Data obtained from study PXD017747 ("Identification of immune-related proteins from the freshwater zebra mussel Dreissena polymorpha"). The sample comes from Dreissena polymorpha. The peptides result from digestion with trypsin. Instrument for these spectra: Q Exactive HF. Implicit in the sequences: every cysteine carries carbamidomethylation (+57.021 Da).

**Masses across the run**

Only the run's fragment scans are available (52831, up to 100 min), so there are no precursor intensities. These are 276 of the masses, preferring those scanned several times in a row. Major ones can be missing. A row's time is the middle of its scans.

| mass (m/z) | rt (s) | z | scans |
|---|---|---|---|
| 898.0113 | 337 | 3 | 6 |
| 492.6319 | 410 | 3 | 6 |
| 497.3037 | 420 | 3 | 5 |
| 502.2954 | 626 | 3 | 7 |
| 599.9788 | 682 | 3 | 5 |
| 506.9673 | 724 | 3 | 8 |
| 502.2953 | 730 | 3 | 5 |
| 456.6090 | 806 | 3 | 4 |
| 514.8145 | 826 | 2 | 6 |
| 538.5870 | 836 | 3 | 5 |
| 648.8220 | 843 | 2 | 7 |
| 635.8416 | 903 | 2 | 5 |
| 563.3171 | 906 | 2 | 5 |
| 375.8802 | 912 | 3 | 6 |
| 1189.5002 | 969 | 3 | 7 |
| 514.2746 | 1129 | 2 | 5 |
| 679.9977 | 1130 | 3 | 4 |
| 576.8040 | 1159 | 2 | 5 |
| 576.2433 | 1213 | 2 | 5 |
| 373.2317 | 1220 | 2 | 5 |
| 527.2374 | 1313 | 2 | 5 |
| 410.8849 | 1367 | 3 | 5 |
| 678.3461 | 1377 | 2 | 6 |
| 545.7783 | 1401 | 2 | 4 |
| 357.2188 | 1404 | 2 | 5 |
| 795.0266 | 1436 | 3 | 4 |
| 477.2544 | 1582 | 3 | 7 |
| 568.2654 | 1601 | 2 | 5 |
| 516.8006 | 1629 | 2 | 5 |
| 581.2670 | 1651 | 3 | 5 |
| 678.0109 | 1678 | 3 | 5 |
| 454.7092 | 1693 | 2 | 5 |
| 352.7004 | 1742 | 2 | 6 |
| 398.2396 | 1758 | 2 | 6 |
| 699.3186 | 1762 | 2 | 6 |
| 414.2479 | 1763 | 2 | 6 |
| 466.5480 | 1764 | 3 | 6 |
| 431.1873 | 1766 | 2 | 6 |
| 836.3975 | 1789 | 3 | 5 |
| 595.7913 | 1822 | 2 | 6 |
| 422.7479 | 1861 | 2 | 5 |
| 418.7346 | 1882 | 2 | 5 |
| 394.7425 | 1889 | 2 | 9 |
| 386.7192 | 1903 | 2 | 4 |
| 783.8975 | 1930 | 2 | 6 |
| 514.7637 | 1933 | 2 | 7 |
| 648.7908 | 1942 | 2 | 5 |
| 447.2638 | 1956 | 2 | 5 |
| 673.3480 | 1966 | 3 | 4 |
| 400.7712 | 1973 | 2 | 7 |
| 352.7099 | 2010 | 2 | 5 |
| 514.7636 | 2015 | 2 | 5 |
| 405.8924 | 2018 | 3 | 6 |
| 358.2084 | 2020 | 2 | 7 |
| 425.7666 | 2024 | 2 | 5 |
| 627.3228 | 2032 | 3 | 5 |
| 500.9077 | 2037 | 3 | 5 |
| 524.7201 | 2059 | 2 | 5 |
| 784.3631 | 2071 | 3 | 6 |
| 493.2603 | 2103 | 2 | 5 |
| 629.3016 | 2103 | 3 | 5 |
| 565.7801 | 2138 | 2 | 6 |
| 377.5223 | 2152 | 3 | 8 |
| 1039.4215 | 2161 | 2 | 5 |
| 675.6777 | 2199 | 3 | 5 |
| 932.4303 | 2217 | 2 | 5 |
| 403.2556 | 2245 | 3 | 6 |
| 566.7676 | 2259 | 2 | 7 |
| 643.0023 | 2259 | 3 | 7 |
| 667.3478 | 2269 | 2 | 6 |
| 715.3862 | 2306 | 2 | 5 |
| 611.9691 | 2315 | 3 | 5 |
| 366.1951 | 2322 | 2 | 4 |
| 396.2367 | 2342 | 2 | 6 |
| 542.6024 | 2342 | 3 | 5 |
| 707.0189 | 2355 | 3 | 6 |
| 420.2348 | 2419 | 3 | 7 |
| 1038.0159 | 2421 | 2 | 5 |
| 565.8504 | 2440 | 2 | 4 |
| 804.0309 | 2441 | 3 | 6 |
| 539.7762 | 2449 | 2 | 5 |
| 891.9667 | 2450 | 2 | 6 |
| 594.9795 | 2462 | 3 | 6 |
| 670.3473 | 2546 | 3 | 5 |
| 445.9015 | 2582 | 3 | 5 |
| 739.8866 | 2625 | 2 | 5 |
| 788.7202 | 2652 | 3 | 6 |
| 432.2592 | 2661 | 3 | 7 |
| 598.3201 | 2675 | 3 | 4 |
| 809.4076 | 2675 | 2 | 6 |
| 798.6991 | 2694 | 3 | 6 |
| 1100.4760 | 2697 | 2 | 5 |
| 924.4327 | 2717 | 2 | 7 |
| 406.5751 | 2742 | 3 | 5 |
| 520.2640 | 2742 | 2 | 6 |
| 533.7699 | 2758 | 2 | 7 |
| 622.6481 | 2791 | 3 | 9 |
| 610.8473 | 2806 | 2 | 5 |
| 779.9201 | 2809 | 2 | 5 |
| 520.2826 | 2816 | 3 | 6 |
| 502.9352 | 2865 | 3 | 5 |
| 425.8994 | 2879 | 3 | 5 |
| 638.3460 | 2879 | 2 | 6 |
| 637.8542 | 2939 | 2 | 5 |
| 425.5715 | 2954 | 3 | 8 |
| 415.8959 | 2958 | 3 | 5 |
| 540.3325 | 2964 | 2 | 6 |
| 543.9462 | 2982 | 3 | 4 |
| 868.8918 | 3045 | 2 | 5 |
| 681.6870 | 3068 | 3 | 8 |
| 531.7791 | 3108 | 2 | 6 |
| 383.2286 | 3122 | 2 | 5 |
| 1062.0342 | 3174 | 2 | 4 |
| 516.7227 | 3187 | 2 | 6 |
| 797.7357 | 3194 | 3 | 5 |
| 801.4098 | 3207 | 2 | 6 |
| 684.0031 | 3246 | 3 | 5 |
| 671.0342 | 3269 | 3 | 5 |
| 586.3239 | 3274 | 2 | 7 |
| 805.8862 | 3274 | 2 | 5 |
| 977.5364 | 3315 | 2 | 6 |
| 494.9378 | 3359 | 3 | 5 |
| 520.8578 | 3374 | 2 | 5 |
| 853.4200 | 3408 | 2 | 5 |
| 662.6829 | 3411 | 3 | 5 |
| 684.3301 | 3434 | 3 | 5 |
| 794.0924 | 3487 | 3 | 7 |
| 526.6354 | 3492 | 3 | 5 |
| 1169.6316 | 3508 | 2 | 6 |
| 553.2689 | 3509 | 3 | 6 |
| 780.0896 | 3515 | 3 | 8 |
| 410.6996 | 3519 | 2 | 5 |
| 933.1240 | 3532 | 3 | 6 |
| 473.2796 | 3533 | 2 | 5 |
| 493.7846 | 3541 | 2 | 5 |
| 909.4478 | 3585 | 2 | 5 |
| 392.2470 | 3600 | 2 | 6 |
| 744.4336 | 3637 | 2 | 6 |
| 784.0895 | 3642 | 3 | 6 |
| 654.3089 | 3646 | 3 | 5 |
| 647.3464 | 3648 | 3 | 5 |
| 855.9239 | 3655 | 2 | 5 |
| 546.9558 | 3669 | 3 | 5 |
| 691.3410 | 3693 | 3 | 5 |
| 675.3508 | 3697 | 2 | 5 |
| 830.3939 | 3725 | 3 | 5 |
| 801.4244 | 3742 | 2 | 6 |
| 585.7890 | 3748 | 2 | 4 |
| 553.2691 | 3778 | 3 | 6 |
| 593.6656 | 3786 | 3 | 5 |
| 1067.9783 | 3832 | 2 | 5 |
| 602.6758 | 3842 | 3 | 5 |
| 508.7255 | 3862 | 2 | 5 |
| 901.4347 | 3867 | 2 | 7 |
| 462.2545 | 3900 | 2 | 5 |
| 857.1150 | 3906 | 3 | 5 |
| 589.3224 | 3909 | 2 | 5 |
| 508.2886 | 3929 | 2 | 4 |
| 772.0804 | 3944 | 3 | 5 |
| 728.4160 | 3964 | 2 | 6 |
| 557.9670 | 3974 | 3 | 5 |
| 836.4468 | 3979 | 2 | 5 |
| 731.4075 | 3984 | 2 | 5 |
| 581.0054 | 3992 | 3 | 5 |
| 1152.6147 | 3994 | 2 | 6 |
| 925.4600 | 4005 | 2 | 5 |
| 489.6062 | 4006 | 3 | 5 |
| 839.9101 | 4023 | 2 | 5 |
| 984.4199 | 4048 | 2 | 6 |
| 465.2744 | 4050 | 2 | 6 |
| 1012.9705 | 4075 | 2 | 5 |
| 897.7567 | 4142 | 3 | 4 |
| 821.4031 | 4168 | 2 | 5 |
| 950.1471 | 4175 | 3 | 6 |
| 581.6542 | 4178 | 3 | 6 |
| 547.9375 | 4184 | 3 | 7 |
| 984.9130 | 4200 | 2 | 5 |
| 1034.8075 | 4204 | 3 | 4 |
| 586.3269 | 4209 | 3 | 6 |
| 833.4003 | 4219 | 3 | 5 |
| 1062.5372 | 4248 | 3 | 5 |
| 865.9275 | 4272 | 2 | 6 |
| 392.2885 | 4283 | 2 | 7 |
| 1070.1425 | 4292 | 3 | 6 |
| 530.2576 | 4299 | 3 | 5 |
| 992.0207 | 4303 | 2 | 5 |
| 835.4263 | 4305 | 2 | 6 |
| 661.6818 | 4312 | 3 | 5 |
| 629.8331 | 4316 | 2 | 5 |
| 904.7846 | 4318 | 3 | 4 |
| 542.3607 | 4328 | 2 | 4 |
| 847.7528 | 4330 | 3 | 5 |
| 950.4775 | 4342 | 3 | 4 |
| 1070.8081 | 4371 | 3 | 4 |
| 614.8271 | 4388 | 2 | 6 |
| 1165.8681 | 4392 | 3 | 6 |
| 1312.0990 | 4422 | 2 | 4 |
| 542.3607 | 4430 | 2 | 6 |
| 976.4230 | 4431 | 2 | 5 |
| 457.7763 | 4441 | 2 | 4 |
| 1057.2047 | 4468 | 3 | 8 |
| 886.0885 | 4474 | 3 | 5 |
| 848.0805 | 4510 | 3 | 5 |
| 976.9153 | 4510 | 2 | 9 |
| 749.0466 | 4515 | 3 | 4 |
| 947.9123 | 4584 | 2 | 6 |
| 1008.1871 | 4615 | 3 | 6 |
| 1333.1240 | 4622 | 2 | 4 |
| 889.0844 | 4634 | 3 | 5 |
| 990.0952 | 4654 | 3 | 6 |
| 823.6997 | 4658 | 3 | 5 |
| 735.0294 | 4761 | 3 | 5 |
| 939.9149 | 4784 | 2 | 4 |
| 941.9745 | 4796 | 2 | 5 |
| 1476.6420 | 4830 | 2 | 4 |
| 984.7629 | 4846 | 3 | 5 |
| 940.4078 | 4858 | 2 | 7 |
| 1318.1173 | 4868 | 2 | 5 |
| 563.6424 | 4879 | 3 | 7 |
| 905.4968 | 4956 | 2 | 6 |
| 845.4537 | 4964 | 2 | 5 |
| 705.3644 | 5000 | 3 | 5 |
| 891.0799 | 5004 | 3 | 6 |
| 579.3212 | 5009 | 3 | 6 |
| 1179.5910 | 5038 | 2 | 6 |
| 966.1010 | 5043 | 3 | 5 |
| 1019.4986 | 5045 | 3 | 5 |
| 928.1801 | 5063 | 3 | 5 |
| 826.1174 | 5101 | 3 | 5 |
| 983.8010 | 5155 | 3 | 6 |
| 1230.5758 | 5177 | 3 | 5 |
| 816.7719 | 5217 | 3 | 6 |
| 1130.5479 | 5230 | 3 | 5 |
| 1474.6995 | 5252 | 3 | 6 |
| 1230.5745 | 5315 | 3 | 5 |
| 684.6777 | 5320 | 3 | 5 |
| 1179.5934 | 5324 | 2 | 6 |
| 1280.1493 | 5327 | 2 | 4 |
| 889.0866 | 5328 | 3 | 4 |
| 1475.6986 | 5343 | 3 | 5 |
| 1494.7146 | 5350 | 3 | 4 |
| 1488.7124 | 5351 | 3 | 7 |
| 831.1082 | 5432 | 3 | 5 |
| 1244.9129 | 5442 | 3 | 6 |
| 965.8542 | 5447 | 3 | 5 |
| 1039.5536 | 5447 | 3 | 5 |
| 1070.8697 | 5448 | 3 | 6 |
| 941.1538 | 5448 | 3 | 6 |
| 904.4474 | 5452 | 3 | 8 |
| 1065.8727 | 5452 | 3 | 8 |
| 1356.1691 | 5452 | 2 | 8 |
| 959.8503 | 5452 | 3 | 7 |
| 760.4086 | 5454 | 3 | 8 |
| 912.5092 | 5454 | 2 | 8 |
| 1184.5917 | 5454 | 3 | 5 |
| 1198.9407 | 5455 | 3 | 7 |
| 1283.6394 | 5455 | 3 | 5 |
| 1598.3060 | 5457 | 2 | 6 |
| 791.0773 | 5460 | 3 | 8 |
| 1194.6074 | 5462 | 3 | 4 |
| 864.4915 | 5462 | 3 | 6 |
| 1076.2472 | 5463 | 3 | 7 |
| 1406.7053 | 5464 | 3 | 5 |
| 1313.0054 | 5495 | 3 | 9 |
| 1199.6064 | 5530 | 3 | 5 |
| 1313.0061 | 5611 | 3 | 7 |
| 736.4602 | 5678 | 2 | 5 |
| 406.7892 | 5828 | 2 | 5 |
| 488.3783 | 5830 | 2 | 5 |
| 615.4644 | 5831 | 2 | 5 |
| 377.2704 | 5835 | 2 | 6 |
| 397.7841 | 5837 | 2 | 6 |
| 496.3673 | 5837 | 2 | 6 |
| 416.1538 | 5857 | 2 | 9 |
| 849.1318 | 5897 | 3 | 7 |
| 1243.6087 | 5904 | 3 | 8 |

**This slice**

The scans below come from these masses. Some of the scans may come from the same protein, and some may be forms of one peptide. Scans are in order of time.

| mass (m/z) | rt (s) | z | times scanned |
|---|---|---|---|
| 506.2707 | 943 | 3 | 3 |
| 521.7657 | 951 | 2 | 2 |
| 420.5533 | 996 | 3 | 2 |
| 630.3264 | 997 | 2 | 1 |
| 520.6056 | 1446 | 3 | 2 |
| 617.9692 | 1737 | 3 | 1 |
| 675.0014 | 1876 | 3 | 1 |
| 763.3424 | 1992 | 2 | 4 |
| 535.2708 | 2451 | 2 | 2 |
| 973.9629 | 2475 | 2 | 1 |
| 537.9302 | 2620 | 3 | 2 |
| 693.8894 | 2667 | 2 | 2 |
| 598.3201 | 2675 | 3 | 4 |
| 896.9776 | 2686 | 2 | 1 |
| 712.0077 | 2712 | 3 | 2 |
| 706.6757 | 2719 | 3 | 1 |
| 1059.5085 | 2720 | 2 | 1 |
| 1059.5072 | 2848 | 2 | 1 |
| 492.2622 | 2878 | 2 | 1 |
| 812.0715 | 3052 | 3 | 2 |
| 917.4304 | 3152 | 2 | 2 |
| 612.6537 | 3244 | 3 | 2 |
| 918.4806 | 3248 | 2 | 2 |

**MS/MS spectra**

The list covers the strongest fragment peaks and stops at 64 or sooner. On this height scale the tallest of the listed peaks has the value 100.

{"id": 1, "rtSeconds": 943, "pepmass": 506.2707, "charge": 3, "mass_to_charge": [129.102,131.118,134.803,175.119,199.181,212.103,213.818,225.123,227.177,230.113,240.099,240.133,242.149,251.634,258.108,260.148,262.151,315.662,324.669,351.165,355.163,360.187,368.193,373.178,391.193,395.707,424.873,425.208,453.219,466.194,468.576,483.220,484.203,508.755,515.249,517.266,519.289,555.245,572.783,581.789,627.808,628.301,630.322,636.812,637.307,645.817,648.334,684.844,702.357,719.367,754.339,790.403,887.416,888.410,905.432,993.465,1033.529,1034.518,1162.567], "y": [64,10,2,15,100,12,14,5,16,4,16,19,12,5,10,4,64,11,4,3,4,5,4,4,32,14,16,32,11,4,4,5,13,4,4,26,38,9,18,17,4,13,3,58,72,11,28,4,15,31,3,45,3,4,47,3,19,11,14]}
Peaks accounted for:
y1: 175.119
a2: 199.181
b2: 227.177
int(QE-CO): 230.113
int(QE-H2O): 240.099
int(LQ): 242.149
y4-NH3++: 251.634
int(QE): 258.108
y4++: 260.148
y2: 262.151
y5-H2O++: 315.662
y5++: 324.669
y6++: 360.187
y3: 391.193
y7++: 395.707
y8++: 453.219
y12+++: 468.576
y9-NH3++: 508.755
y9++: 517.266
y4: 519.289
y10-H2O++: 572.783
y10++: 581.789
y5-H2O: 630.322
y11-H2O++: 636.812
y11-NH3++: 637.307
y11++: 645.817
y5: 648.334
y12++: 702.357
y6: 719.367
y7: 790.403
y8-H2O: 887.416
y8-NH3: 888.410
y8: 905.432
y9: 1033.529
y10: 1162.567
Interpretation: LLQEKDAAEKESR
Assignment confidence: 0.99

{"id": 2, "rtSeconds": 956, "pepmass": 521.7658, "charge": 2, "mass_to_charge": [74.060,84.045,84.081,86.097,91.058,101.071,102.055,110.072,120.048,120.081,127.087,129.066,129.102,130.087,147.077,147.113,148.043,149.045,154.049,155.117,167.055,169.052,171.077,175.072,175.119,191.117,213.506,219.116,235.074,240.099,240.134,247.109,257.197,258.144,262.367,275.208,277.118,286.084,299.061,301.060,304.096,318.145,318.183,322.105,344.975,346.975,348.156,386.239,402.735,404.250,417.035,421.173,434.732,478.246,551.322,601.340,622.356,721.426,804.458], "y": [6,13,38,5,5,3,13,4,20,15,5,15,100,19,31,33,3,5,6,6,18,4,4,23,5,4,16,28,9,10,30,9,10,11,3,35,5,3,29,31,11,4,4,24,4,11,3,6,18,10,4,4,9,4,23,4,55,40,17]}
Peaks accounted for:
E-H2O immonium: 84.045
K-NH3 immonium: 84.081
E immonium: 102.055
F immonium: 120.081
y1-H2O: 129.102
y1-NH3: 130.087
a2: 147.077
y1: 147.113
b2: 175.072
y2-H2O: 257.197
y2: 275.208
b3-H2O: 304.096
int(M[+15.9949]VA): 318.145
int(VAF): 318.183
b3: 322.105
int(AFE): 348.156
y3-H2O: 386.239
y7-CH4SO++: 402.735
y3: 404.250
b4: 421.173
y7++: 434.732
y8++: 478.246
y4: 551.322
y5: 622.356
y6: 721.426
y7-CH4SO: 804.458
Interpretation: SSM[+15.9949]VAFEKK
Assignment confidence: 0.99

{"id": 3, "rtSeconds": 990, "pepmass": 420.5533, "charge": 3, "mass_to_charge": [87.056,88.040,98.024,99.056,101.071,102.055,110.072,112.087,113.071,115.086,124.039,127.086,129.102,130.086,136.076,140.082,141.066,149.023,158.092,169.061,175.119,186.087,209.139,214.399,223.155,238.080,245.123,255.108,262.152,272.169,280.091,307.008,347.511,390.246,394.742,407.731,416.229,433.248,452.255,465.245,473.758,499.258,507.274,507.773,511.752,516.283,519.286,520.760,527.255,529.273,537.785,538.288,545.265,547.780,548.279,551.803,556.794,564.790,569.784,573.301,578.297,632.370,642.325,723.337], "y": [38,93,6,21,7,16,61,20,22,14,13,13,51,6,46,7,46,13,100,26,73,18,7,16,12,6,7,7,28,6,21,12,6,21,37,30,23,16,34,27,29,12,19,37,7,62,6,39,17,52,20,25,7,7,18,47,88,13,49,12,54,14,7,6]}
Peaks accounted for: -
Interpretation: no peptide assigned

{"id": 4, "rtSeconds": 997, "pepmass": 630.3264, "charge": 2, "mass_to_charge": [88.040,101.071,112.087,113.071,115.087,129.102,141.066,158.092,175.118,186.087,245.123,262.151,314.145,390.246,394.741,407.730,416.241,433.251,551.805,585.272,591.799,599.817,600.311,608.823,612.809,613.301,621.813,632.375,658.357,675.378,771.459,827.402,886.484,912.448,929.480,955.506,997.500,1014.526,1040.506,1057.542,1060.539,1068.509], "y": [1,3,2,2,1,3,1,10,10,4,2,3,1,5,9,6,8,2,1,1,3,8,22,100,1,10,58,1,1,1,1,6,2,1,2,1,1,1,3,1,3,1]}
Peaks accounted for:
D immonium: 88.040
Q immonium: 101.071
R-NH3 immonium: 112.087
a2: 158.092
y1: 175.118
b2: 186.087
y2-NH3: 245.123
y2: 262.151
b3: 314.145
y6-NH3++: 407.730
y6++: 416.241
y3: 433.251
b5: 585.272
p-NH3++: 621.813
y5-NH3: 658.357
y5: 675.378
b7: 827.402
y7-NH3: 929.480
y8-NH3: 1057.542
b9-NH3: 1068.509
Interpretation: NAQDRLEK[+43.0058]SR
Assignment confidence: 0.90

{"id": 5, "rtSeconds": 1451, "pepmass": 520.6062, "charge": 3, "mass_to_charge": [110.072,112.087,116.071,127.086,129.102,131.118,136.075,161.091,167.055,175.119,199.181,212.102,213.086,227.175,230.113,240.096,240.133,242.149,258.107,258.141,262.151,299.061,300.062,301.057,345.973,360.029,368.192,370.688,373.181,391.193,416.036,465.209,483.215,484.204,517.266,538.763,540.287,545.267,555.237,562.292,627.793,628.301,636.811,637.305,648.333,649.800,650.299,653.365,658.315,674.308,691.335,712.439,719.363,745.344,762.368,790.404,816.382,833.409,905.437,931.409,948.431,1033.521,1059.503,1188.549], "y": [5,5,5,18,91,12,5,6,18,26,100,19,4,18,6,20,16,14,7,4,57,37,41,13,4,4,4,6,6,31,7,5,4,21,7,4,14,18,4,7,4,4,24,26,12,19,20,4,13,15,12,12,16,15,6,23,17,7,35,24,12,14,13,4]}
Relative to scan 1, the neutral mass is about 43.01 Da heavier. The peaks in common include that scan's b2, y1, y2 and y3. Moved by the same mass: scan 1's y4 to 562.292, y5 to 691.335, y6 to 762.368, y7 to 833.409, y8 to 948.431.
Peaks accounted for:
R-NH3 immonium: 112.087
y1: 175.119
a2: 199.181
b2: 227.175
int(DAA): 258.107
y2: 262.151
y3-H2O: 373.181
y3: 391.193
y9++: 538.763
y4-NH3: 545.267
y4: 562.292
y11-H2O++: 658.315
y5-NH3: 674.308
y5: 691.335
y6-NH3: 745.344
y6: 762.368
y7-NH3: 816.382
y7: 833.409
y8-NH3: 931.409
y8: 948.431
y9-NH3: 1059.503
y10-NH3: 1188.549
Interpretation: LLQEKDAAEK[+43.0058]ESR
Assignment confidence: 0.90

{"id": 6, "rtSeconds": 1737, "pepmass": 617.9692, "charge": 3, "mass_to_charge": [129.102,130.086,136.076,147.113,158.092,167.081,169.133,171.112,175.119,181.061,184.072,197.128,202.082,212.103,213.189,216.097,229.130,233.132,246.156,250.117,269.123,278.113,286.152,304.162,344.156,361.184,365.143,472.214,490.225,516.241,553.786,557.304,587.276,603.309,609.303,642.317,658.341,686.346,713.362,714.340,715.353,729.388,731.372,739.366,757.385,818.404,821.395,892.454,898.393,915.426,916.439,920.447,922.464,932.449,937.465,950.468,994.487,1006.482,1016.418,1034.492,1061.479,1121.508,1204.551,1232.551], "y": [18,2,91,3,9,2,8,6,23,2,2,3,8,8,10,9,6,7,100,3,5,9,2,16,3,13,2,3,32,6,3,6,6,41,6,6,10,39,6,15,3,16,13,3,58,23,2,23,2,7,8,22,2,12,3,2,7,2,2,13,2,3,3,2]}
Peaks accounted for:
Y immonium: 136.076
y1-NH3: 158.092
b2: 171.112
y1: 175.119
int(NS-H2O): 184.072
int(NS): 202.082
int(SQ): 216.097
y2-NH3: 229.130
y2: 246.156
int(YN-CO): 250.117
int(YN): 278.113
int(RE): 286.152
y3-NH3: 344.156
y3: 361.184
int(YNS): 365.143
y4-H2O: 472.214
y4: 490.225
int(RETE): 516.241
b5: 557.304
y5: 603.309
b6: 686.346
y6-H2O: 713.362
y6-NH3: 714.340
a7: 729.388
y6: 731.372
b7-H2O: 739.366
b7: 757.385
y7: 818.404
a8: 892.454
y8-NH3: 915.426
b8: 920.447
y8: 932.449
b9: 1034.492
b11-NH3: 1232.551
Interpretation: VARETEAYNSQIEDAR
Assignment confidence: 0.99

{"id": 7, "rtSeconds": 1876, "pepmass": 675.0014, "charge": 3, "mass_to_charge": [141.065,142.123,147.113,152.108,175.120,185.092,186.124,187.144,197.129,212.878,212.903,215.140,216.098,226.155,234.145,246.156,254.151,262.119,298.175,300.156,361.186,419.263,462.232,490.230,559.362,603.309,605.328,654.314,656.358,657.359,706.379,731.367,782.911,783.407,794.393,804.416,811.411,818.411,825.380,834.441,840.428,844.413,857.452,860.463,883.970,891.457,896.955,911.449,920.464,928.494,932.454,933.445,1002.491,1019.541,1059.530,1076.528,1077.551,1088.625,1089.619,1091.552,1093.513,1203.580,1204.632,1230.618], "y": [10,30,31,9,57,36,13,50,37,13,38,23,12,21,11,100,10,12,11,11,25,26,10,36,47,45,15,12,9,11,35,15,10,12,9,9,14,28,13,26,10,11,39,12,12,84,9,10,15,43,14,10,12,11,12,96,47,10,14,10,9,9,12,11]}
Against scan 6, this peptide measures about 171.10 Da heavier. The peaks in common include scan 6's y1, y2, y3, y4, y5, y6, y7 and y8. Shifted by that mass: that scan's b6 to 857.452 (b7 here), b7 to 928.494 (b8 here), b8 to 1091.552 (b9 here).
Peaks accounted for:
y1: 175.120
y2: 246.156
b2-NH3: 254.151
y3: 361.186
y4: 490.230
y5: 603.309
y6: 731.367
y7: 818.411
b7-NH3: 840.428
b7: 857.452
b8-NH3: 911.449
b8: 928.494
y8: 932.454
b9: 1091.552
Interpretation: K[+43.0058]VARETEAYNSQIEDAR
Assignment confidence: 0.90

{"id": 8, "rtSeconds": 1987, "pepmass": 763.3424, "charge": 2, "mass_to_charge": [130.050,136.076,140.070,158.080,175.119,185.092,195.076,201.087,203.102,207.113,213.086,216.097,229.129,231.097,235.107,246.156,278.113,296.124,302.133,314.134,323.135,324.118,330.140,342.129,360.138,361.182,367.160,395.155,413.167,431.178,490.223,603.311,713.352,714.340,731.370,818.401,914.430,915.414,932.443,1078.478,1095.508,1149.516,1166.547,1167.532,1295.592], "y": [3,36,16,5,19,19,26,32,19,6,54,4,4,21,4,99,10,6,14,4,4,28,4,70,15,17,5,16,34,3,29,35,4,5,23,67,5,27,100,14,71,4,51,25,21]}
Compared with scan 6, the neutral mass is about 326.22 Da lighter. Shared peaks include that scan's y1, y2, y3, y4, y5, y6, y7 and y8. Shifted by that mass: that scan's b6 to 360.138 (b3 here), b7 to 431.178 (b4 here).
Peaks accounted for:
Y immonium: 136.076
y1: 175.119
int(EA): 201.087
a2: 203.102
int(AY-CO): 207.113
b2-H2O: 213.086
int(SQ): 216.097
y2-NH3: 229.129
b2: 231.097
int(AY): 235.107
y2: 246.156
int(YN): 278.113
int(TEA): 302.133
int(NSQ): 330.140
b3-H2O: 342.129
b3: 360.138
y3: 361.182
b4-H2O: 413.167
b4: 431.178
y4: 490.223
y5: 603.311
y6-H2O: 713.352
y6-NH3: 714.340
y6: 731.370
y7: 818.401
y8-H2O: 914.430
y8-NH3: 915.414
y8: 932.443
y9-NH3: 1078.478
y9: 1095.508
y10-NH3: 1149.516
y10: 1166.547
y11: 1295.592
Interpretation: ETEAYNSQIEDAR
Assignment confidence: 0.99

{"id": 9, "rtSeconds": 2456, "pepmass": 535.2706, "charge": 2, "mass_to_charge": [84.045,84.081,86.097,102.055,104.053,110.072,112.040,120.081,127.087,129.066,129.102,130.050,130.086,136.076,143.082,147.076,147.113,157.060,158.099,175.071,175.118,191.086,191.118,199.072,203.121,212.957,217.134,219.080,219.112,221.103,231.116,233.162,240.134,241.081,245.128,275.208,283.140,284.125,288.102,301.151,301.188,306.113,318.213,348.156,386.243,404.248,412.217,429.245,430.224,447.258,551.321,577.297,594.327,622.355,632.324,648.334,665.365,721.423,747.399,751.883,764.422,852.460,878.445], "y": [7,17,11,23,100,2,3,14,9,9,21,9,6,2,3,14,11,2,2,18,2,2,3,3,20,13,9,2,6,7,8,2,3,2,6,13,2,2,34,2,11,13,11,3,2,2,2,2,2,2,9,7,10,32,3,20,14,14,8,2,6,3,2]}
Peaks accounted for:
E-H2O immonium: 84.045
K-NH3 immonium: 84.081
E immonium: 102.055
M immonium: 104.053
F immonium: 120.081
y1-H2O: 129.102
y1-NH3: 130.086
a2: 147.076
y1: 147.113
b2-H2O: 157.060
b2: 175.071
int(SM-CO): 191.086
int(AF-CO): 191.118
int(MV-CO): 203.121
int(SM): 219.080
int(AF): 219.112
int(MV): 231.116
int(EK[+43.0058]-H2O): 283.140
b3-H2O: 288.102
int(EK[+43.0058]): 301.151
y2-NH3: 301.188
b3: 306.113
y2: 318.213
int(AFE): 348.156
y3-H2O: 429.245
y3-NH3: 430.224
y3: 447.258
y4-NH3: 577.297
y4: 594.327
y5-NH3: 648.334
y5: 665.365
y6-NH3: 747.399
y6: 764.422
y7-NH3: 878.445
Interpretation: SSMVAFEK[+43.0058]K
Assignment confidence: 0.90

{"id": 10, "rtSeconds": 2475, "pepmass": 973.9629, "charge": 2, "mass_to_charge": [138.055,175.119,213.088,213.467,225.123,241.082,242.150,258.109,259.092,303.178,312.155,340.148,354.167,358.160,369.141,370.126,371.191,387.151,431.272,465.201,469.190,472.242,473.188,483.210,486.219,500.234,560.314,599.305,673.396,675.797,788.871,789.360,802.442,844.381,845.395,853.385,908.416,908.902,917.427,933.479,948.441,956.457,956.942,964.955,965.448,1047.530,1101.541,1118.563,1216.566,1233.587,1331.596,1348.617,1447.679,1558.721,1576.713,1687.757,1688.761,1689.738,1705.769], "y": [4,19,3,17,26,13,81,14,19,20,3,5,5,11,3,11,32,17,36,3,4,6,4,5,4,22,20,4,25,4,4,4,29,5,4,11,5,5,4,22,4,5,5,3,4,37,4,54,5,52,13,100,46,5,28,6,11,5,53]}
Peaks accounted for:
y1: 175.119
b2-NH3: 225.123
int(EE-H2O): 241.082
b2: 242.150
int(QE): 258.109
int(EE): 259.092
y2: 303.178
int(EEV-H2O): 340.148
b3-NH3: 354.167
int(EEV): 358.160
int(QEE-H2O): 369.141
b3: 371.191
int(QEE): 387.151
y3: 431.272
a4: 472.242
int(EEVD): 473.188
b4-NH3: 483.210
int(QEEV): 486.219
b4: 500.234
y4: 560.314
b5: 599.305
y5: 673.396
y13++: 788.871
y6: 802.442
y14-H2O++: 844.381
y14++: 853.385
y15-H2O++: 908.416
y15-NH3++: 908.902
y15++: 917.427
y7: 933.479
p-H2O++: 964.955
p-NH3++: 965.448
y8: 1047.530
y9-NH3: 1101.541
y9: 1118.563
y10-NH3: 1216.566
y10: 1233.587
y11-NH3: 1331.596
y11: 1348.617
y12: 1447.679
y13-H2O: 1558.721
y13: 1576.713
y14-H2O: 1687.757
y14-NH3: 1688.761
y14: 1705.769
Interpretation: LQEEVDDANMELEKQR
Assignment confidence: 0.99

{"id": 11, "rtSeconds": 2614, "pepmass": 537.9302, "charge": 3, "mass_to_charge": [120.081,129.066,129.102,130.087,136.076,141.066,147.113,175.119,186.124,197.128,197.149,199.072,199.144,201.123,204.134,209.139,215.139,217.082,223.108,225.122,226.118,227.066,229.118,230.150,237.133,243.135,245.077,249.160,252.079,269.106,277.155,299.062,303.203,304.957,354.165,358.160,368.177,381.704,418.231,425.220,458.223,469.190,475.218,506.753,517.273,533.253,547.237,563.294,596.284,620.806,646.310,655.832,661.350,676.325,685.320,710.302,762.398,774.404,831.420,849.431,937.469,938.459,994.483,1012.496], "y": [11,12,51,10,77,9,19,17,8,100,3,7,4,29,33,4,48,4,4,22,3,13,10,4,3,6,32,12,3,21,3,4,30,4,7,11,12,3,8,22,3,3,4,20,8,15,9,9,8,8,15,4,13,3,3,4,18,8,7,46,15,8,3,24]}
Peaks accounted for:
y1-H2O: 129.102
y1-NH3: 130.087
Y immonium: 136.076
y1: 147.113
y2-H2O: 186.124
int(DL-CO): 201.123
y2: 204.134
a2: 215.139
int(ED-CO): 217.082
b2-H2O: 225.122
int(ED-H2O): 227.066
int(DL): 229.118
int(TK): 230.150
b2: 243.135
int(ED): 245.077
int(LY-CO): 249.160
int(LY): 277.155
y3: 303.203
b3-H2O: 354.165
int(LED): 358.160
y7++: 381.704
y4: 418.231
y8++: 425.220
int(KDDV): 458.223
b4-H2O: 469.190
y9++: 506.753
y5: 533.253
y10++: 563.294
y11++: 620.806
y6: 661.350
y12-H2O++: 676.325
y7: 762.398
y8-H2O: 831.420
y8: 849.431
y9-H2O: 994.483
y9: 1012.496
Interpretation: ELEDLYSTKDDVGK
Assignment confidence: 0.99

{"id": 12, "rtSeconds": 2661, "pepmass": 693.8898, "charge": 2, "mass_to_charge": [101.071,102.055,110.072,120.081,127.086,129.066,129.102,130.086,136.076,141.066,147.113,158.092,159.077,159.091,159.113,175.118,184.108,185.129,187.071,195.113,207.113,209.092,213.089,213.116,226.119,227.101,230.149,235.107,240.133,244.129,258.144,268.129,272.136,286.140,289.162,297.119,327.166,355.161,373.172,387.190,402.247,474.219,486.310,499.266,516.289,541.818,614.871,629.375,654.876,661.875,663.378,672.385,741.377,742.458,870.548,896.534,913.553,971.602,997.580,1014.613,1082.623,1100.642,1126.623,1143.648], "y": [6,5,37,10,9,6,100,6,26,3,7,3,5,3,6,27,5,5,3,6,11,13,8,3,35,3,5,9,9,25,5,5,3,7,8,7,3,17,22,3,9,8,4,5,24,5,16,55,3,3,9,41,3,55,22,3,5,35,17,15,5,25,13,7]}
Peaks accounted for:
E immonium: 102.055
y1-NH3: 158.092
y1: 175.118
b2-H2O: 226.119
b2-NH3: 227.101
int(KE-CO): 230.149
int(KE-H2O): 240.133
b2: 244.129
int(KE): 258.144
y2-NH3: 272.136
y2: 289.162
b3-H2O: 355.161
b3: 373.172
y3: 402.247
b4: 474.219
y4-NH3: 499.266
y4: 516.289
y5: 629.375
b6-NH3: 741.377
y6: 742.458
y7-NH3: 896.534
y7: 913.553
y8-NH3: 997.580
y8: 1014.613
y9-NH3: 1126.623
y9: 1143.648
Interpretation: DKETK[+43.0058]ILNLNR
Assignment confidence: 0.90

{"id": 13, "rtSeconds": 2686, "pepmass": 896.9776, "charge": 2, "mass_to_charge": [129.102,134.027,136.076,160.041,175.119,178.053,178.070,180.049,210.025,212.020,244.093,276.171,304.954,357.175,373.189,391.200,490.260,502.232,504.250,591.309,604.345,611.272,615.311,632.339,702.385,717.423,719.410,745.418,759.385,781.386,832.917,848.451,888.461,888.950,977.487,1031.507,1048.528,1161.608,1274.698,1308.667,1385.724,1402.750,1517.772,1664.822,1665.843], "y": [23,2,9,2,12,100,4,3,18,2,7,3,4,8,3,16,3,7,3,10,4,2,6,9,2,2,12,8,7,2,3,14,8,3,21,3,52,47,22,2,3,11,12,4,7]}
Peaks accounted for:
y1: 175.119
int(DQ): 244.093
b2: 276.171
int(DQL): 357.175
b3-H2O: 373.189
b3: 391.200
y4: 490.260
b4-NH3: 502.232
y5: 591.309
a5: 604.345
b5-NH3: 615.311
b5: 632.339
y6-NH3: 702.385
a6: 717.423
y6: 719.410
b6: 745.418
y13++: 759.385
y14++: 832.917
y7: 848.451
p-NH3++: 888.461
y8: 977.487
y9-NH3: 1031.507
y9: 1048.528
y10: 1161.608
y11: 1274.698
b12-NH3: 1385.724
b12: 1402.750
y13: 1517.772
y14: 1664.822
Interpretation: KFDQLLAEEKTVSER
Assignment confidence: 0.99

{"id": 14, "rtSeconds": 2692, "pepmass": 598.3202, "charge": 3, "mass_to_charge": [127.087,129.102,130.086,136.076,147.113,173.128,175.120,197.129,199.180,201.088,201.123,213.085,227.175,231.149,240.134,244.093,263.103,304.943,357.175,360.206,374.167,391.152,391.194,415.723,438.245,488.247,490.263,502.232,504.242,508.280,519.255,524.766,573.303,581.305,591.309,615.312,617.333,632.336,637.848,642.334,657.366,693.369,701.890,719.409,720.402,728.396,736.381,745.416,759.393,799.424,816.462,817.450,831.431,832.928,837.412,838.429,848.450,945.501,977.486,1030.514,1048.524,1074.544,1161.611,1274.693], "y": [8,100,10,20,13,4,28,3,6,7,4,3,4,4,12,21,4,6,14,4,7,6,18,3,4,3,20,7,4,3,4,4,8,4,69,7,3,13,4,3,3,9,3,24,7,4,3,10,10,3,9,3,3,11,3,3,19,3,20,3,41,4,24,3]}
Same neutral mass as scan 13, in a different charge state and at about the same time. The peaks in common include that scan's y6, y7, y8, y9, y10, y11, y13++ and y14++.
Peaks accounted for:
int(TV-CO): 173.128
y1: 175.120
int(LL-CO): 199.180
int(AE): 201.088
int(TV): 201.123
int(LL): 227.175
int(DQ): 244.093
int(FD): 263.103
int(DQL): 357.175
y6++: 360.206
b3-NH3: 374.167
b3: 391.194
y7-H2O++: 415.723
y4: 490.263
b4-NH3: 502.232
int(FDQL): 504.242
b4: 519.255
y9++: 524.766
y5-H2O: 573.303
y10++: 581.305
y5: 591.309
b5-NH3: 615.312
b5: 632.336
y11++: 637.848
b12-NH3++: 693.369
b12++: 701.890
y6: 719.409
b6-NH3: 728.396
b6: 745.416
y13++: 759.393
b7-NH3: 799.424
b7: 816.462
y7-NH3: 831.431
y14++: 832.928
y7: 848.450
b8: 945.501
y8: 977.486
y9-H2O: 1030.514
y9: 1048.524
b9: 1074.544
y10: 1161.611
y11: 1274.693
Interpretation: KFDQLLAEEKTVSER
Assignment confidence: 0.99

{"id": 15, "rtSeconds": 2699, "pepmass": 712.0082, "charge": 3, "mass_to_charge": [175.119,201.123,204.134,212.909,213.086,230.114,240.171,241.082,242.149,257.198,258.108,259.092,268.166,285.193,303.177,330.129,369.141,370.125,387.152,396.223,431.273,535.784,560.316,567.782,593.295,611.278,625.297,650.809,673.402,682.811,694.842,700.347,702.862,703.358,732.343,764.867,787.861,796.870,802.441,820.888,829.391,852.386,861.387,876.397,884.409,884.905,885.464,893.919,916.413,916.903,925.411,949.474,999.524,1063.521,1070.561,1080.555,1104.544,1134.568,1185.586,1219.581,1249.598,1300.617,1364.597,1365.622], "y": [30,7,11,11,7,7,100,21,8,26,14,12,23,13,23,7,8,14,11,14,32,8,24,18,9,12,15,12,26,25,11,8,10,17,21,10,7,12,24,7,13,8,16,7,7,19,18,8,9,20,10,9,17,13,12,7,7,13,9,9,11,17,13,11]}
Relative to scan 10, this peptide measures about 187.09 Da heavier. The peaks in common include that scan's y1, y2, y3, y4, y5 and y6.
Peaks accounted for:
y1: 175.119
int(QE-CO): 230.114
int(EE-H2O): 241.082
int(LQ): 242.149
a2: 257.198
int(QE): 258.108
int(EE): 259.092
b2-NH3: 268.166
b2: 285.193
y2: 303.177
int(VDD): 330.129
int(QEE-H2O): 369.141
int(QEE): 387.152
b3-NH3: 396.223
y3: 431.273
y9-CH4SO++: 535.784
y4: 560.316
y9++: 567.782
y10-CH4SO++: 593.295
y10++: 625.297
y11-CH4SO++: 650.809
y5: 673.402
y11++: 682.811
y12-CH4SO++: 700.347
y12++: 732.343
y13-CH4SO++: 764.867
b13++: 787.861
y13++: 796.870
y6: 802.441
y14-CH4SO++: 829.391
b14++: 852.386
y14++: 861.387
b15++: 916.413
y15-NH3++: 916.903
y15++: 925.411
y7: 949.474
y8-CH4SO: 999.524
y8: 1063.521
y9-CH4SO: 1070.561
y9: 1134.568
y10-CH4SO: 1185.586
y10: 1249.598
y11-CH4SO: 1300.617
y11: 1364.597
Interpretation: K[+43.0058]LQEEVDDANM[+15.9949]ELEKQR
Assignment confidence: 0.80
Runners-up: [+43.0058]-KLQEEVDDANM[+15.9949]ELEKQR (0.10)
Positional isomers that this scan does not fully resolve.

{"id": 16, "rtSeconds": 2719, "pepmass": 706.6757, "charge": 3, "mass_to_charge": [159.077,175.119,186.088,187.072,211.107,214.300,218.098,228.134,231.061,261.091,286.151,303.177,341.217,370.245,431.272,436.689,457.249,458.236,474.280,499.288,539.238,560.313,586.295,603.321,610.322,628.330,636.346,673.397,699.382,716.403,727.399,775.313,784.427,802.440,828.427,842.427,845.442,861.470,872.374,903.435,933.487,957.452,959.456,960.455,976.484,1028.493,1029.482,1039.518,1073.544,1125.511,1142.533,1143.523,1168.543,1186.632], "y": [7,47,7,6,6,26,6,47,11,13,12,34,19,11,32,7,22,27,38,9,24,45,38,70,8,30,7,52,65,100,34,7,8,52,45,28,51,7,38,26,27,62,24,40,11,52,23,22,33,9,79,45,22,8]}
Peaks accounted for:
int(DA-CO): 159.077
y1: 175.119
int(AN): 186.088
int(DA): 187.072
int(DD): 231.061
int(ME): 261.091
y2-NH3: 286.151
y2: 303.177
b3: 370.245
y3-NH3: 457.249
y3: 474.280
b4: 499.288
y4-NH3: 586.295
y4: 603.321
b5-H2O: 610.322
b5: 628.330
y5-NH3: 699.382
y5: 716.403
b6: 727.399
y6-NH3: 828.427
b7: 842.427
y6: 845.442
b8: 957.452
y7-NH3: 959.456
y7: 976.484
b9: 1028.493
b10-NH3: 1125.511
b10: 1142.533
Interpretation: KLQEEVDDANMELEK[+43.0058]QR
Assignment confidence: 0.90

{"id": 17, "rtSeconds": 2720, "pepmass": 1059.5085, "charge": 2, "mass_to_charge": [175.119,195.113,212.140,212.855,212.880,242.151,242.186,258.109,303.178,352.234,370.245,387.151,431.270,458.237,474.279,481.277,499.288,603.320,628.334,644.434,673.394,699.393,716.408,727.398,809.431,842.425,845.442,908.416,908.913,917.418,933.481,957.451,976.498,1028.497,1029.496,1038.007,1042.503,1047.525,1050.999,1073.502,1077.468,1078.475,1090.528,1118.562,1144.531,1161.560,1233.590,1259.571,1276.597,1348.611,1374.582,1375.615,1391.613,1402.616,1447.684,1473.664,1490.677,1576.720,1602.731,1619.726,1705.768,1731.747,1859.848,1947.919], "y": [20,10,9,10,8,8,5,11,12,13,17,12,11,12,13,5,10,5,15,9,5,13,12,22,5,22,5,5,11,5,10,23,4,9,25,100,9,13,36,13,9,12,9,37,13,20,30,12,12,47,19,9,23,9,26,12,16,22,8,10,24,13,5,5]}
The same neutral mass as scan 16, in a different charge state and at about the same time. The peaks in common include scan 16's b9, y1, y2, y3, y4, y5, y6 and y7.
Peaks accounted for:
y1: 175.119
int(LQ): 242.151
b2: 242.186
int(QE): 258.109
y2: 303.178
b3-H2O: 352.234
b3: 370.245
int(QEE): 387.151
y3: 474.279
b4-H2O: 481.277
b4: 499.288
y4: 603.320
b5: 628.334
y5: 716.408
b6: 727.398
b7: 842.425
y6: 845.442
b15++: 908.416
b15++ isotope: 908.913
b8: 957.451
y7: 976.498
b9: 1028.497
p-NH3++: 1050.999
y8-NH3: 1073.502
y8: 1090.528
y9-NH3: 1144.531
y9: 1161.560
y10-NH3: 1259.571
y10: 1276.597
y11-NH3: 1374.582
y11: 1391.613
b12: 1402.616
y12-NH3: 1473.664
y12: 1490.677
y13: 1619.726
y14-NH3: 1731.747
Interpretation: KLQEEVDDANMELEK[+43.0058]QR
Assignment confidence: 0.85

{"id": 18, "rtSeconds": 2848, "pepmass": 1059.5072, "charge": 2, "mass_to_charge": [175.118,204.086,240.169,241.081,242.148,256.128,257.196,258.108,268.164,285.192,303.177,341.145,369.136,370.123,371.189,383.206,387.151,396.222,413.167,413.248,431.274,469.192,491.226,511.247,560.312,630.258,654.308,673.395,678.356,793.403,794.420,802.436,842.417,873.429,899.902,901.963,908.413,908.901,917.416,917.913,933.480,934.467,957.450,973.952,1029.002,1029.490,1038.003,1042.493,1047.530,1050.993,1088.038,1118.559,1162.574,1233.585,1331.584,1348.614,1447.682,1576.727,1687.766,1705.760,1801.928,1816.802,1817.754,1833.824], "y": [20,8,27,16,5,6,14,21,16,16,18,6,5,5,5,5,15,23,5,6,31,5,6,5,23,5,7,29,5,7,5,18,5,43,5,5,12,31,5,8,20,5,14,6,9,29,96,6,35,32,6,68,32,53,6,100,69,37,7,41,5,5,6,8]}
The same precursor as scan 17, but 2 min later. A modification may sit on another residue here, which would move the fragments between the two sites. Shared peaks include scan 17's b15++, y1 and y2.
Peaks accounted for:
y1: 175.118
int(LQ): 242.148
a2: 257.196
int(QE): 258.108
b2-NH3: 268.164
b2: 285.192
y2: 303.177
int(LQE): 371.189
int(QEE): 387.151
b3-NH3: 396.222
b3: 413.248
y3: 431.274
y4: 560.312
b5-NH3: 654.308
y5: 673.395
y6: 802.436
b15-NH3++: 899.902
b15++: 908.413
y15-NH3++: 908.901
y15++: 917.416
y15++ isotope: 917.913
y7: 933.480
y16++: 973.952
y8: 1047.530
p-NH3++: 1050.993
y9: 1118.559
y10: 1233.585
y11-NH3: 1331.584
y11: 1348.614
y12: 1447.682
y13: 1576.727
b14: 1687.766
y14: 1705.760
y15-NH3: 1816.802
y15: 1833.824
Interpretation: [+43.0058]-KLQEEVDDANMELEKQR
Assignment confidence: 0.55
Runners-up: K[+43.0058]LQEEVDDANMELEKQR (0.35)
Positional isomers that this scan does not fully resolve.

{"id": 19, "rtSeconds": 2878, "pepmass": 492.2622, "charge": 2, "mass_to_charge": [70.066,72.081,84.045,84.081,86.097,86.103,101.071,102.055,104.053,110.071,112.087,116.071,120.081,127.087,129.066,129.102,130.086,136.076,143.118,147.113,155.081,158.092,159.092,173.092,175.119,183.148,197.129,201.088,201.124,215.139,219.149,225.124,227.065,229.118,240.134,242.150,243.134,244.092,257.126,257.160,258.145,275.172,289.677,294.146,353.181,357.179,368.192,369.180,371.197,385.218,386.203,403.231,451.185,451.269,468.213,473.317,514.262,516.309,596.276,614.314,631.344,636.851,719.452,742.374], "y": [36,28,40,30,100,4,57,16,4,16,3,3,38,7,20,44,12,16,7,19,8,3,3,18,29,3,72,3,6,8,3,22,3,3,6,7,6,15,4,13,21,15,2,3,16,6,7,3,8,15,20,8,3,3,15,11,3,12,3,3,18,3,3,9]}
Peaks accounted for:
a1: 84.045
K-NH3 immonium: 84.081
L/I immonium: 86.097
Q immonium: 101.071
y1-H2O: 129.102
y1-NH3: 130.086
y1: 147.113
a2: 197.129
int(DL-CO): 201.124
b2: 225.124
int(DL): 229.118
int(IQ): 242.150
int(QD): 244.092
int(QQ): 257.126
y2-H2O: 257.160
y2-NH3: 258.145
y2: 275.172
b3: 353.181
int(IQD): 357.179
y6-H2O++: 371.197
y3-H2O: 385.218
y3-NH3: 386.203
y3: 403.231
b4-NH3: 451.185
b4: 468.213
y4: 516.309
y5-NH3: 614.314
y5: 631.344
y6-NH3: 742.374
Interpretation: [-17.0265]-QIQDLQQK
Assignment confidence: 0.99

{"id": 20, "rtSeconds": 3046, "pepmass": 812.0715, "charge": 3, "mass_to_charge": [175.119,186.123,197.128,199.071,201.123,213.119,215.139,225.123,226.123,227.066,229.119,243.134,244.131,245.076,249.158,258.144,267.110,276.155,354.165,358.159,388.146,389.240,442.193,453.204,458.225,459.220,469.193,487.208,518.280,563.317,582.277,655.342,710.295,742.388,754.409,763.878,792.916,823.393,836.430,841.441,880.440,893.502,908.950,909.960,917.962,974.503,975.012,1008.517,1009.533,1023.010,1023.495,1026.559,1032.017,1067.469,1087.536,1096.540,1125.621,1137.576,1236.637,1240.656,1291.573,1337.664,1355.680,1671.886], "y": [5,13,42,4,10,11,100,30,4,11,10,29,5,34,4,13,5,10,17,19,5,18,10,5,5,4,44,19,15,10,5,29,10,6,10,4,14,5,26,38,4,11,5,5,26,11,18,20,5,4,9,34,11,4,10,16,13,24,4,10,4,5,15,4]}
Relative to scan 11, this peptide measures about 822.42 Da heavier. Shared peaks include that scan's b2. Moved by the same mass, divided by the ion's charge: that scan's y2 to 1026.559 (y9 here), y3 to 1125.621 (y10 here), y4 to 1240.656 (y11 here), y5 to 1355.680 (y12 here), y7++ to 792.916 (y14++ here).
Peaks accounted for:
int(GK): 186.123
int(DL-CO): 201.123
a2: 215.139
b2-H2O: 225.123
int(ED-H2O): 227.066
int(DL): 229.119
b2: 243.134
int(KD): 244.131
int(ED): 245.076
y2-H2O: 258.144
int(HE): 267.110
y2: 276.155
b3-H2O: 354.165
int(LED): 358.159
y3: 389.240
int(KDDV): 458.225
b4-H2O: 469.193
b4: 487.208
y4: 518.280
y10++: 563.317
b5-H2O: 582.277
y5: 655.342
y13++: 742.388
y6: 754.409
y14++: 792.916
y15++: 836.430
y7: 841.441
y16-H2O++: 908.950
y16++: 917.962
y17++: 974.503
y17++ isotope: 975.012
y9-NH3: 1009.533
y18-H2O++: 1023.010
b18++: 1023.495
y9: 1026.559
y18++: 1032.017
y19-H2O++: 1087.536
y19++: 1096.540
y10: 1125.621
y11: 1240.656
b11-H2O: 1291.573
y12-H2O: 1337.664
y12: 1355.680
Interpretation: ELEDLYSTKDDVGKSVHELEK
Assignment confidence: 0.99

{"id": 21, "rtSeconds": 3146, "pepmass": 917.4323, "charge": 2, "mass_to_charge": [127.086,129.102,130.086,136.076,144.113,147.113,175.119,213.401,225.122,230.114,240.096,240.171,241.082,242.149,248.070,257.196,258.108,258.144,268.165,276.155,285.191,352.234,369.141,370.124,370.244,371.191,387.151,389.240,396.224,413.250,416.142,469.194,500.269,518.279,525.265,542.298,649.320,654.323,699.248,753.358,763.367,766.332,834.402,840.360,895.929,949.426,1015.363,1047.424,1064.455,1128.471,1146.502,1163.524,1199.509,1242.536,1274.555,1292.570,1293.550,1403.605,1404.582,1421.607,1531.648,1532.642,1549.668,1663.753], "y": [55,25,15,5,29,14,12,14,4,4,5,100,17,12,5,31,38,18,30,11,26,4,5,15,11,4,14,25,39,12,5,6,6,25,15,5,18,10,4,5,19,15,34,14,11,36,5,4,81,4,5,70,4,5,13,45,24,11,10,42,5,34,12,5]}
Peaks accounted for:
y1-H2O: 129.102
y1-NH3: 130.086
a1: 144.113
y1: 147.113
int(QE-CO): 230.114
int(QE-H2O): 240.096
int(LQ): 242.149
a2: 257.196
int(QE): 258.108
y2-H2O: 258.144
b2-NH3: 268.165
y2: 276.155
b2: 285.191
int(QEE-H2O): 369.141
int(LQE): 371.191
int(QEE): 387.151
y3: 389.240
b3-NH3: 396.224
b3: 413.250
int(DDAN): 416.142
y4-H2O: 500.269
y4: 518.279
b4-NH3: 525.265
b4: 542.298
y5: 649.320
y6: 763.367
y13-H2O++: 766.332
y7: 834.402
y8: 949.426
y9-NH3: 1047.424
y9: 1064.455
y10-NH3: 1146.502
y10: 1163.524
y11-H2O: 1274.555
y11: 1292.570
y12-H2O: 1403.605
y12-NH3: 1404.582
y12: 1421.607
y13-H2O: 1531.648
y13-NH3: 1532.642
y13: 1549.668
Interpretation: K[+43.0058]LQEEVDDANMELEK
Assignment confidence: 0.90

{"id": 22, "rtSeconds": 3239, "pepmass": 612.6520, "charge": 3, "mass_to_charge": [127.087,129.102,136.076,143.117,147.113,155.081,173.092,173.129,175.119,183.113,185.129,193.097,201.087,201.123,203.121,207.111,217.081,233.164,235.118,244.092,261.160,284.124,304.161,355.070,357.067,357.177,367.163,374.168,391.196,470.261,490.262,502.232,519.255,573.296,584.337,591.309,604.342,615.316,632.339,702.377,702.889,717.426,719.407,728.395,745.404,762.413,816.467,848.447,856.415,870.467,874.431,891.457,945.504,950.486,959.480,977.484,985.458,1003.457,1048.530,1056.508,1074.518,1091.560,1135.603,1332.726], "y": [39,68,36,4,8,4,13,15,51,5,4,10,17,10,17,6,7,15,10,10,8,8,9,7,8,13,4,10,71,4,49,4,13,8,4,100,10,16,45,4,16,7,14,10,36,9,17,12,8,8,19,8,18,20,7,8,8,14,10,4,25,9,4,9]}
Relative to scan 13, the neutral mass is about 42.99 Da heavier. Shared peaks include scan 13's b3, b5, y1, y4 and y5. Moved by the same mass: that scan's y6 to 762.413, y7 to 891.457.
Peaks accounted for:
int(AE-CO): 173.092
int(TV-CO): 173.129
y1: 175.119
int(TV-H2O): 183.113
int(LA): 185.129
int(AE): 201.087
int(TV): 201.123
int(SE): 217.081
int(DQ): 244.092
y2: 304.161
int(DQL): 357.177
b3-NH3: 374.168
b3: 391.196
int(DQLL): 470.261
y4: 490.262
b4-NH3: 502.232
b4: 519.255
y5-H2O: 573.296
y5: 591.309
a5: 604.342
b5-NH3: 615.316
b5: 632.339
b6-NH3: 728.395
y6: 762.413
b7: 816.467
y7-NH3: 874.431
y7: 891.457
b8: 945.504
Interpretation: KFDQLLAEEK[+43.0058]TVSER
Assignment confidence: 0.90

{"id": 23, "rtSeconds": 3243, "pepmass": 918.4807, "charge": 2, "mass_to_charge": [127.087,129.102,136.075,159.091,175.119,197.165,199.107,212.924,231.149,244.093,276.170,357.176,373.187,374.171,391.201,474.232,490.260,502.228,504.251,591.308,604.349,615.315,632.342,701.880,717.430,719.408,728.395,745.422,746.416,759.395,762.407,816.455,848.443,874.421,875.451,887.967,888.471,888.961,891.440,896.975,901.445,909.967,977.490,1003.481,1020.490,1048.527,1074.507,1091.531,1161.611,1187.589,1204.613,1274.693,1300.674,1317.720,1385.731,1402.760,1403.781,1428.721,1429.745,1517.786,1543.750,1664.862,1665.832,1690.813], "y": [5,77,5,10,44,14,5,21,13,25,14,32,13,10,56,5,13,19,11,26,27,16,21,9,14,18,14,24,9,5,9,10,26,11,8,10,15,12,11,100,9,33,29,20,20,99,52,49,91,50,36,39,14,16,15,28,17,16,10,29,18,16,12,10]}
Same neutral mass as scan 22, at another charge and at about the same time. The peaks in common include that scan's b3, b5, b7, y1, y4, y5, y6 and y7.
Peaks accounted for:
y1: 175.119
int(DQ): 244.093
b2: 276.170
int(DQL): 357.176
b3-H2O: 373.187
b3-NH3: 374.171
b3: 391.201
y4: 490.260
b4-NH3: 502.228
y5: 591.308
b5-NH3: 615.315
b5: 632.342
a6: 717.430
b6-NH3: 728.395
b6: 745.422
y6: 762.407
b7: 816.455
y7-NH3: 874.421
y7: 891.440
p-NH3++: 909.967
y8: 1020.490
y9-NH3: 1074.507
y9: 1091.531
y10-NH3: 1187.589
y10: 1204.613
y11-NH3: 1300.674
b12-NH3: 1428.721
y13-NH3: 1543.750
y14-NH3: 1690.813
Interpretation: KFDQLLAEEK[+43.0058]TVSER
Assignment confidence: 0.85

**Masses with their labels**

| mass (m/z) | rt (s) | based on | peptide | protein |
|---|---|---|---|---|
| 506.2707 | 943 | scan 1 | LLQEKDAAEKESR | Myosin motor domain-containing protein (A0A9D4RDQ0) |
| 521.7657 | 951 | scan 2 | SSM[+15.9949]VAFEKK | Myosin motor domain-containing protein (A0A9D4RDQ0) |
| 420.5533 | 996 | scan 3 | no label | - |
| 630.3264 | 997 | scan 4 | NAQDRLEK[+43.0058]SR | Myosin motor domain-containing protein (A0A9D4RDQ0) |
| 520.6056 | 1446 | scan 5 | LLQEKDAAEK[+43.0058]ESR | Myosin motor domain-containing protein (A0A9D4RDQ0) |
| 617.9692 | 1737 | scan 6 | VARETEAYNSQIEDAR | Myosin motor domain-containing protein (A0A9D4RDQ0) |
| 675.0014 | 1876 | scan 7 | K[+43.0058]VARETEAYNSQIEDAR | Myosin motor domain-containing protein (A0A9D4RDQ0) |
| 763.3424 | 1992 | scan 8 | ETEAYNSQIEDAR | Myosin motor domain-containing protein (A0A9D4RDQ0) |
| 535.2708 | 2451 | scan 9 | SSMVAFEK[+43.0058]K | Myosin motor domain-containing protein (A0A9D4RDQ0) |
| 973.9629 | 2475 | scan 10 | LQEEVDDANMELEKQR | Myosin motor domain-containing protein (A0A9D4RDQ0) |
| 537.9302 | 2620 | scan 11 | ELEDLYSTKDDVGK | Myosin motor domain-containing protein (A0A9D4RDQ0) |
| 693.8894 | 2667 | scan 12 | DKETK[+43.0058]ILNLNR | Myosin motor domain-containing protein (A0A9D4RDQ0) |
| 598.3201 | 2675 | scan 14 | KFDQLLAEEKTVSER | Myosin motor domain-containing protein (A0A9D4RDQ0) |
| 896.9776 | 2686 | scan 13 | KFDQLLAEEKTVSER | Myosin motor domain-containing protein (A0A9D4RDQ0) |
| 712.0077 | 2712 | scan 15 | K[+43.0058]LQEEVDDANM[+15.9949]ELEKQR (site uncertain) | Myosin motor domain-containing protein (A0A9D4RDQ0) |
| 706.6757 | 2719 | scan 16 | KLQEEVDDANMELEK[+43.0058]QR | Myosin motor domain-containing protein (A0A9D4RDQ0) |
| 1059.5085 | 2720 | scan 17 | KLQEEVDDANMELEK[+43.0058]QR | Myosin motor domain-containing protein (A0A9D4RDQ0) |
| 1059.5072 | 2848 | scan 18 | [+43.0058]-KLQEEVDDANMELEKQR (site uncertain) | Myosin motor domain-containing protein (A0A9D4RDQ0) |
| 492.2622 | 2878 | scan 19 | [-17.0265]-QIQDLQQK | Myosin motor domain-containing protein (A0A9D4RDQ0) |
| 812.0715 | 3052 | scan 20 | ELEDLYSTKDDVGKSVHELEK | Myosin motor domain-containing protein (A0A9D4RDQ0) |
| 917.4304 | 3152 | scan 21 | K[+43.0058]LQEEVDDANMELEK | Myosin motor domain-containing protein (A0A9D4RDQ0) |
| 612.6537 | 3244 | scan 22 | KFDQLLAEEK[+43.0058]TVSER | Myosin motor domain-containing protein (A0A9D4RDQ0) |
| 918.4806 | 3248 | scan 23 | KFDQLLAEEK[+43.0058]TVSER | Myosin motor domain-containing protein (A0A9D4RDQ0) |

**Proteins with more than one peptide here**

- Scans 1, 2, 4, 5, 6, 7, 8, 9, 10, 11, 12, 13, 14, 15, 16, 17, 18, 19, 20, 21, 22 and 23: 14 peptides of Myosin motor domain-containing protein (DPMN_026642, A0A9D4RDQ0). These scans cover residues 1258-1265, 1289-1315, 1317-1342, 1345-1383 and 1405-1425 of its 1856 residues.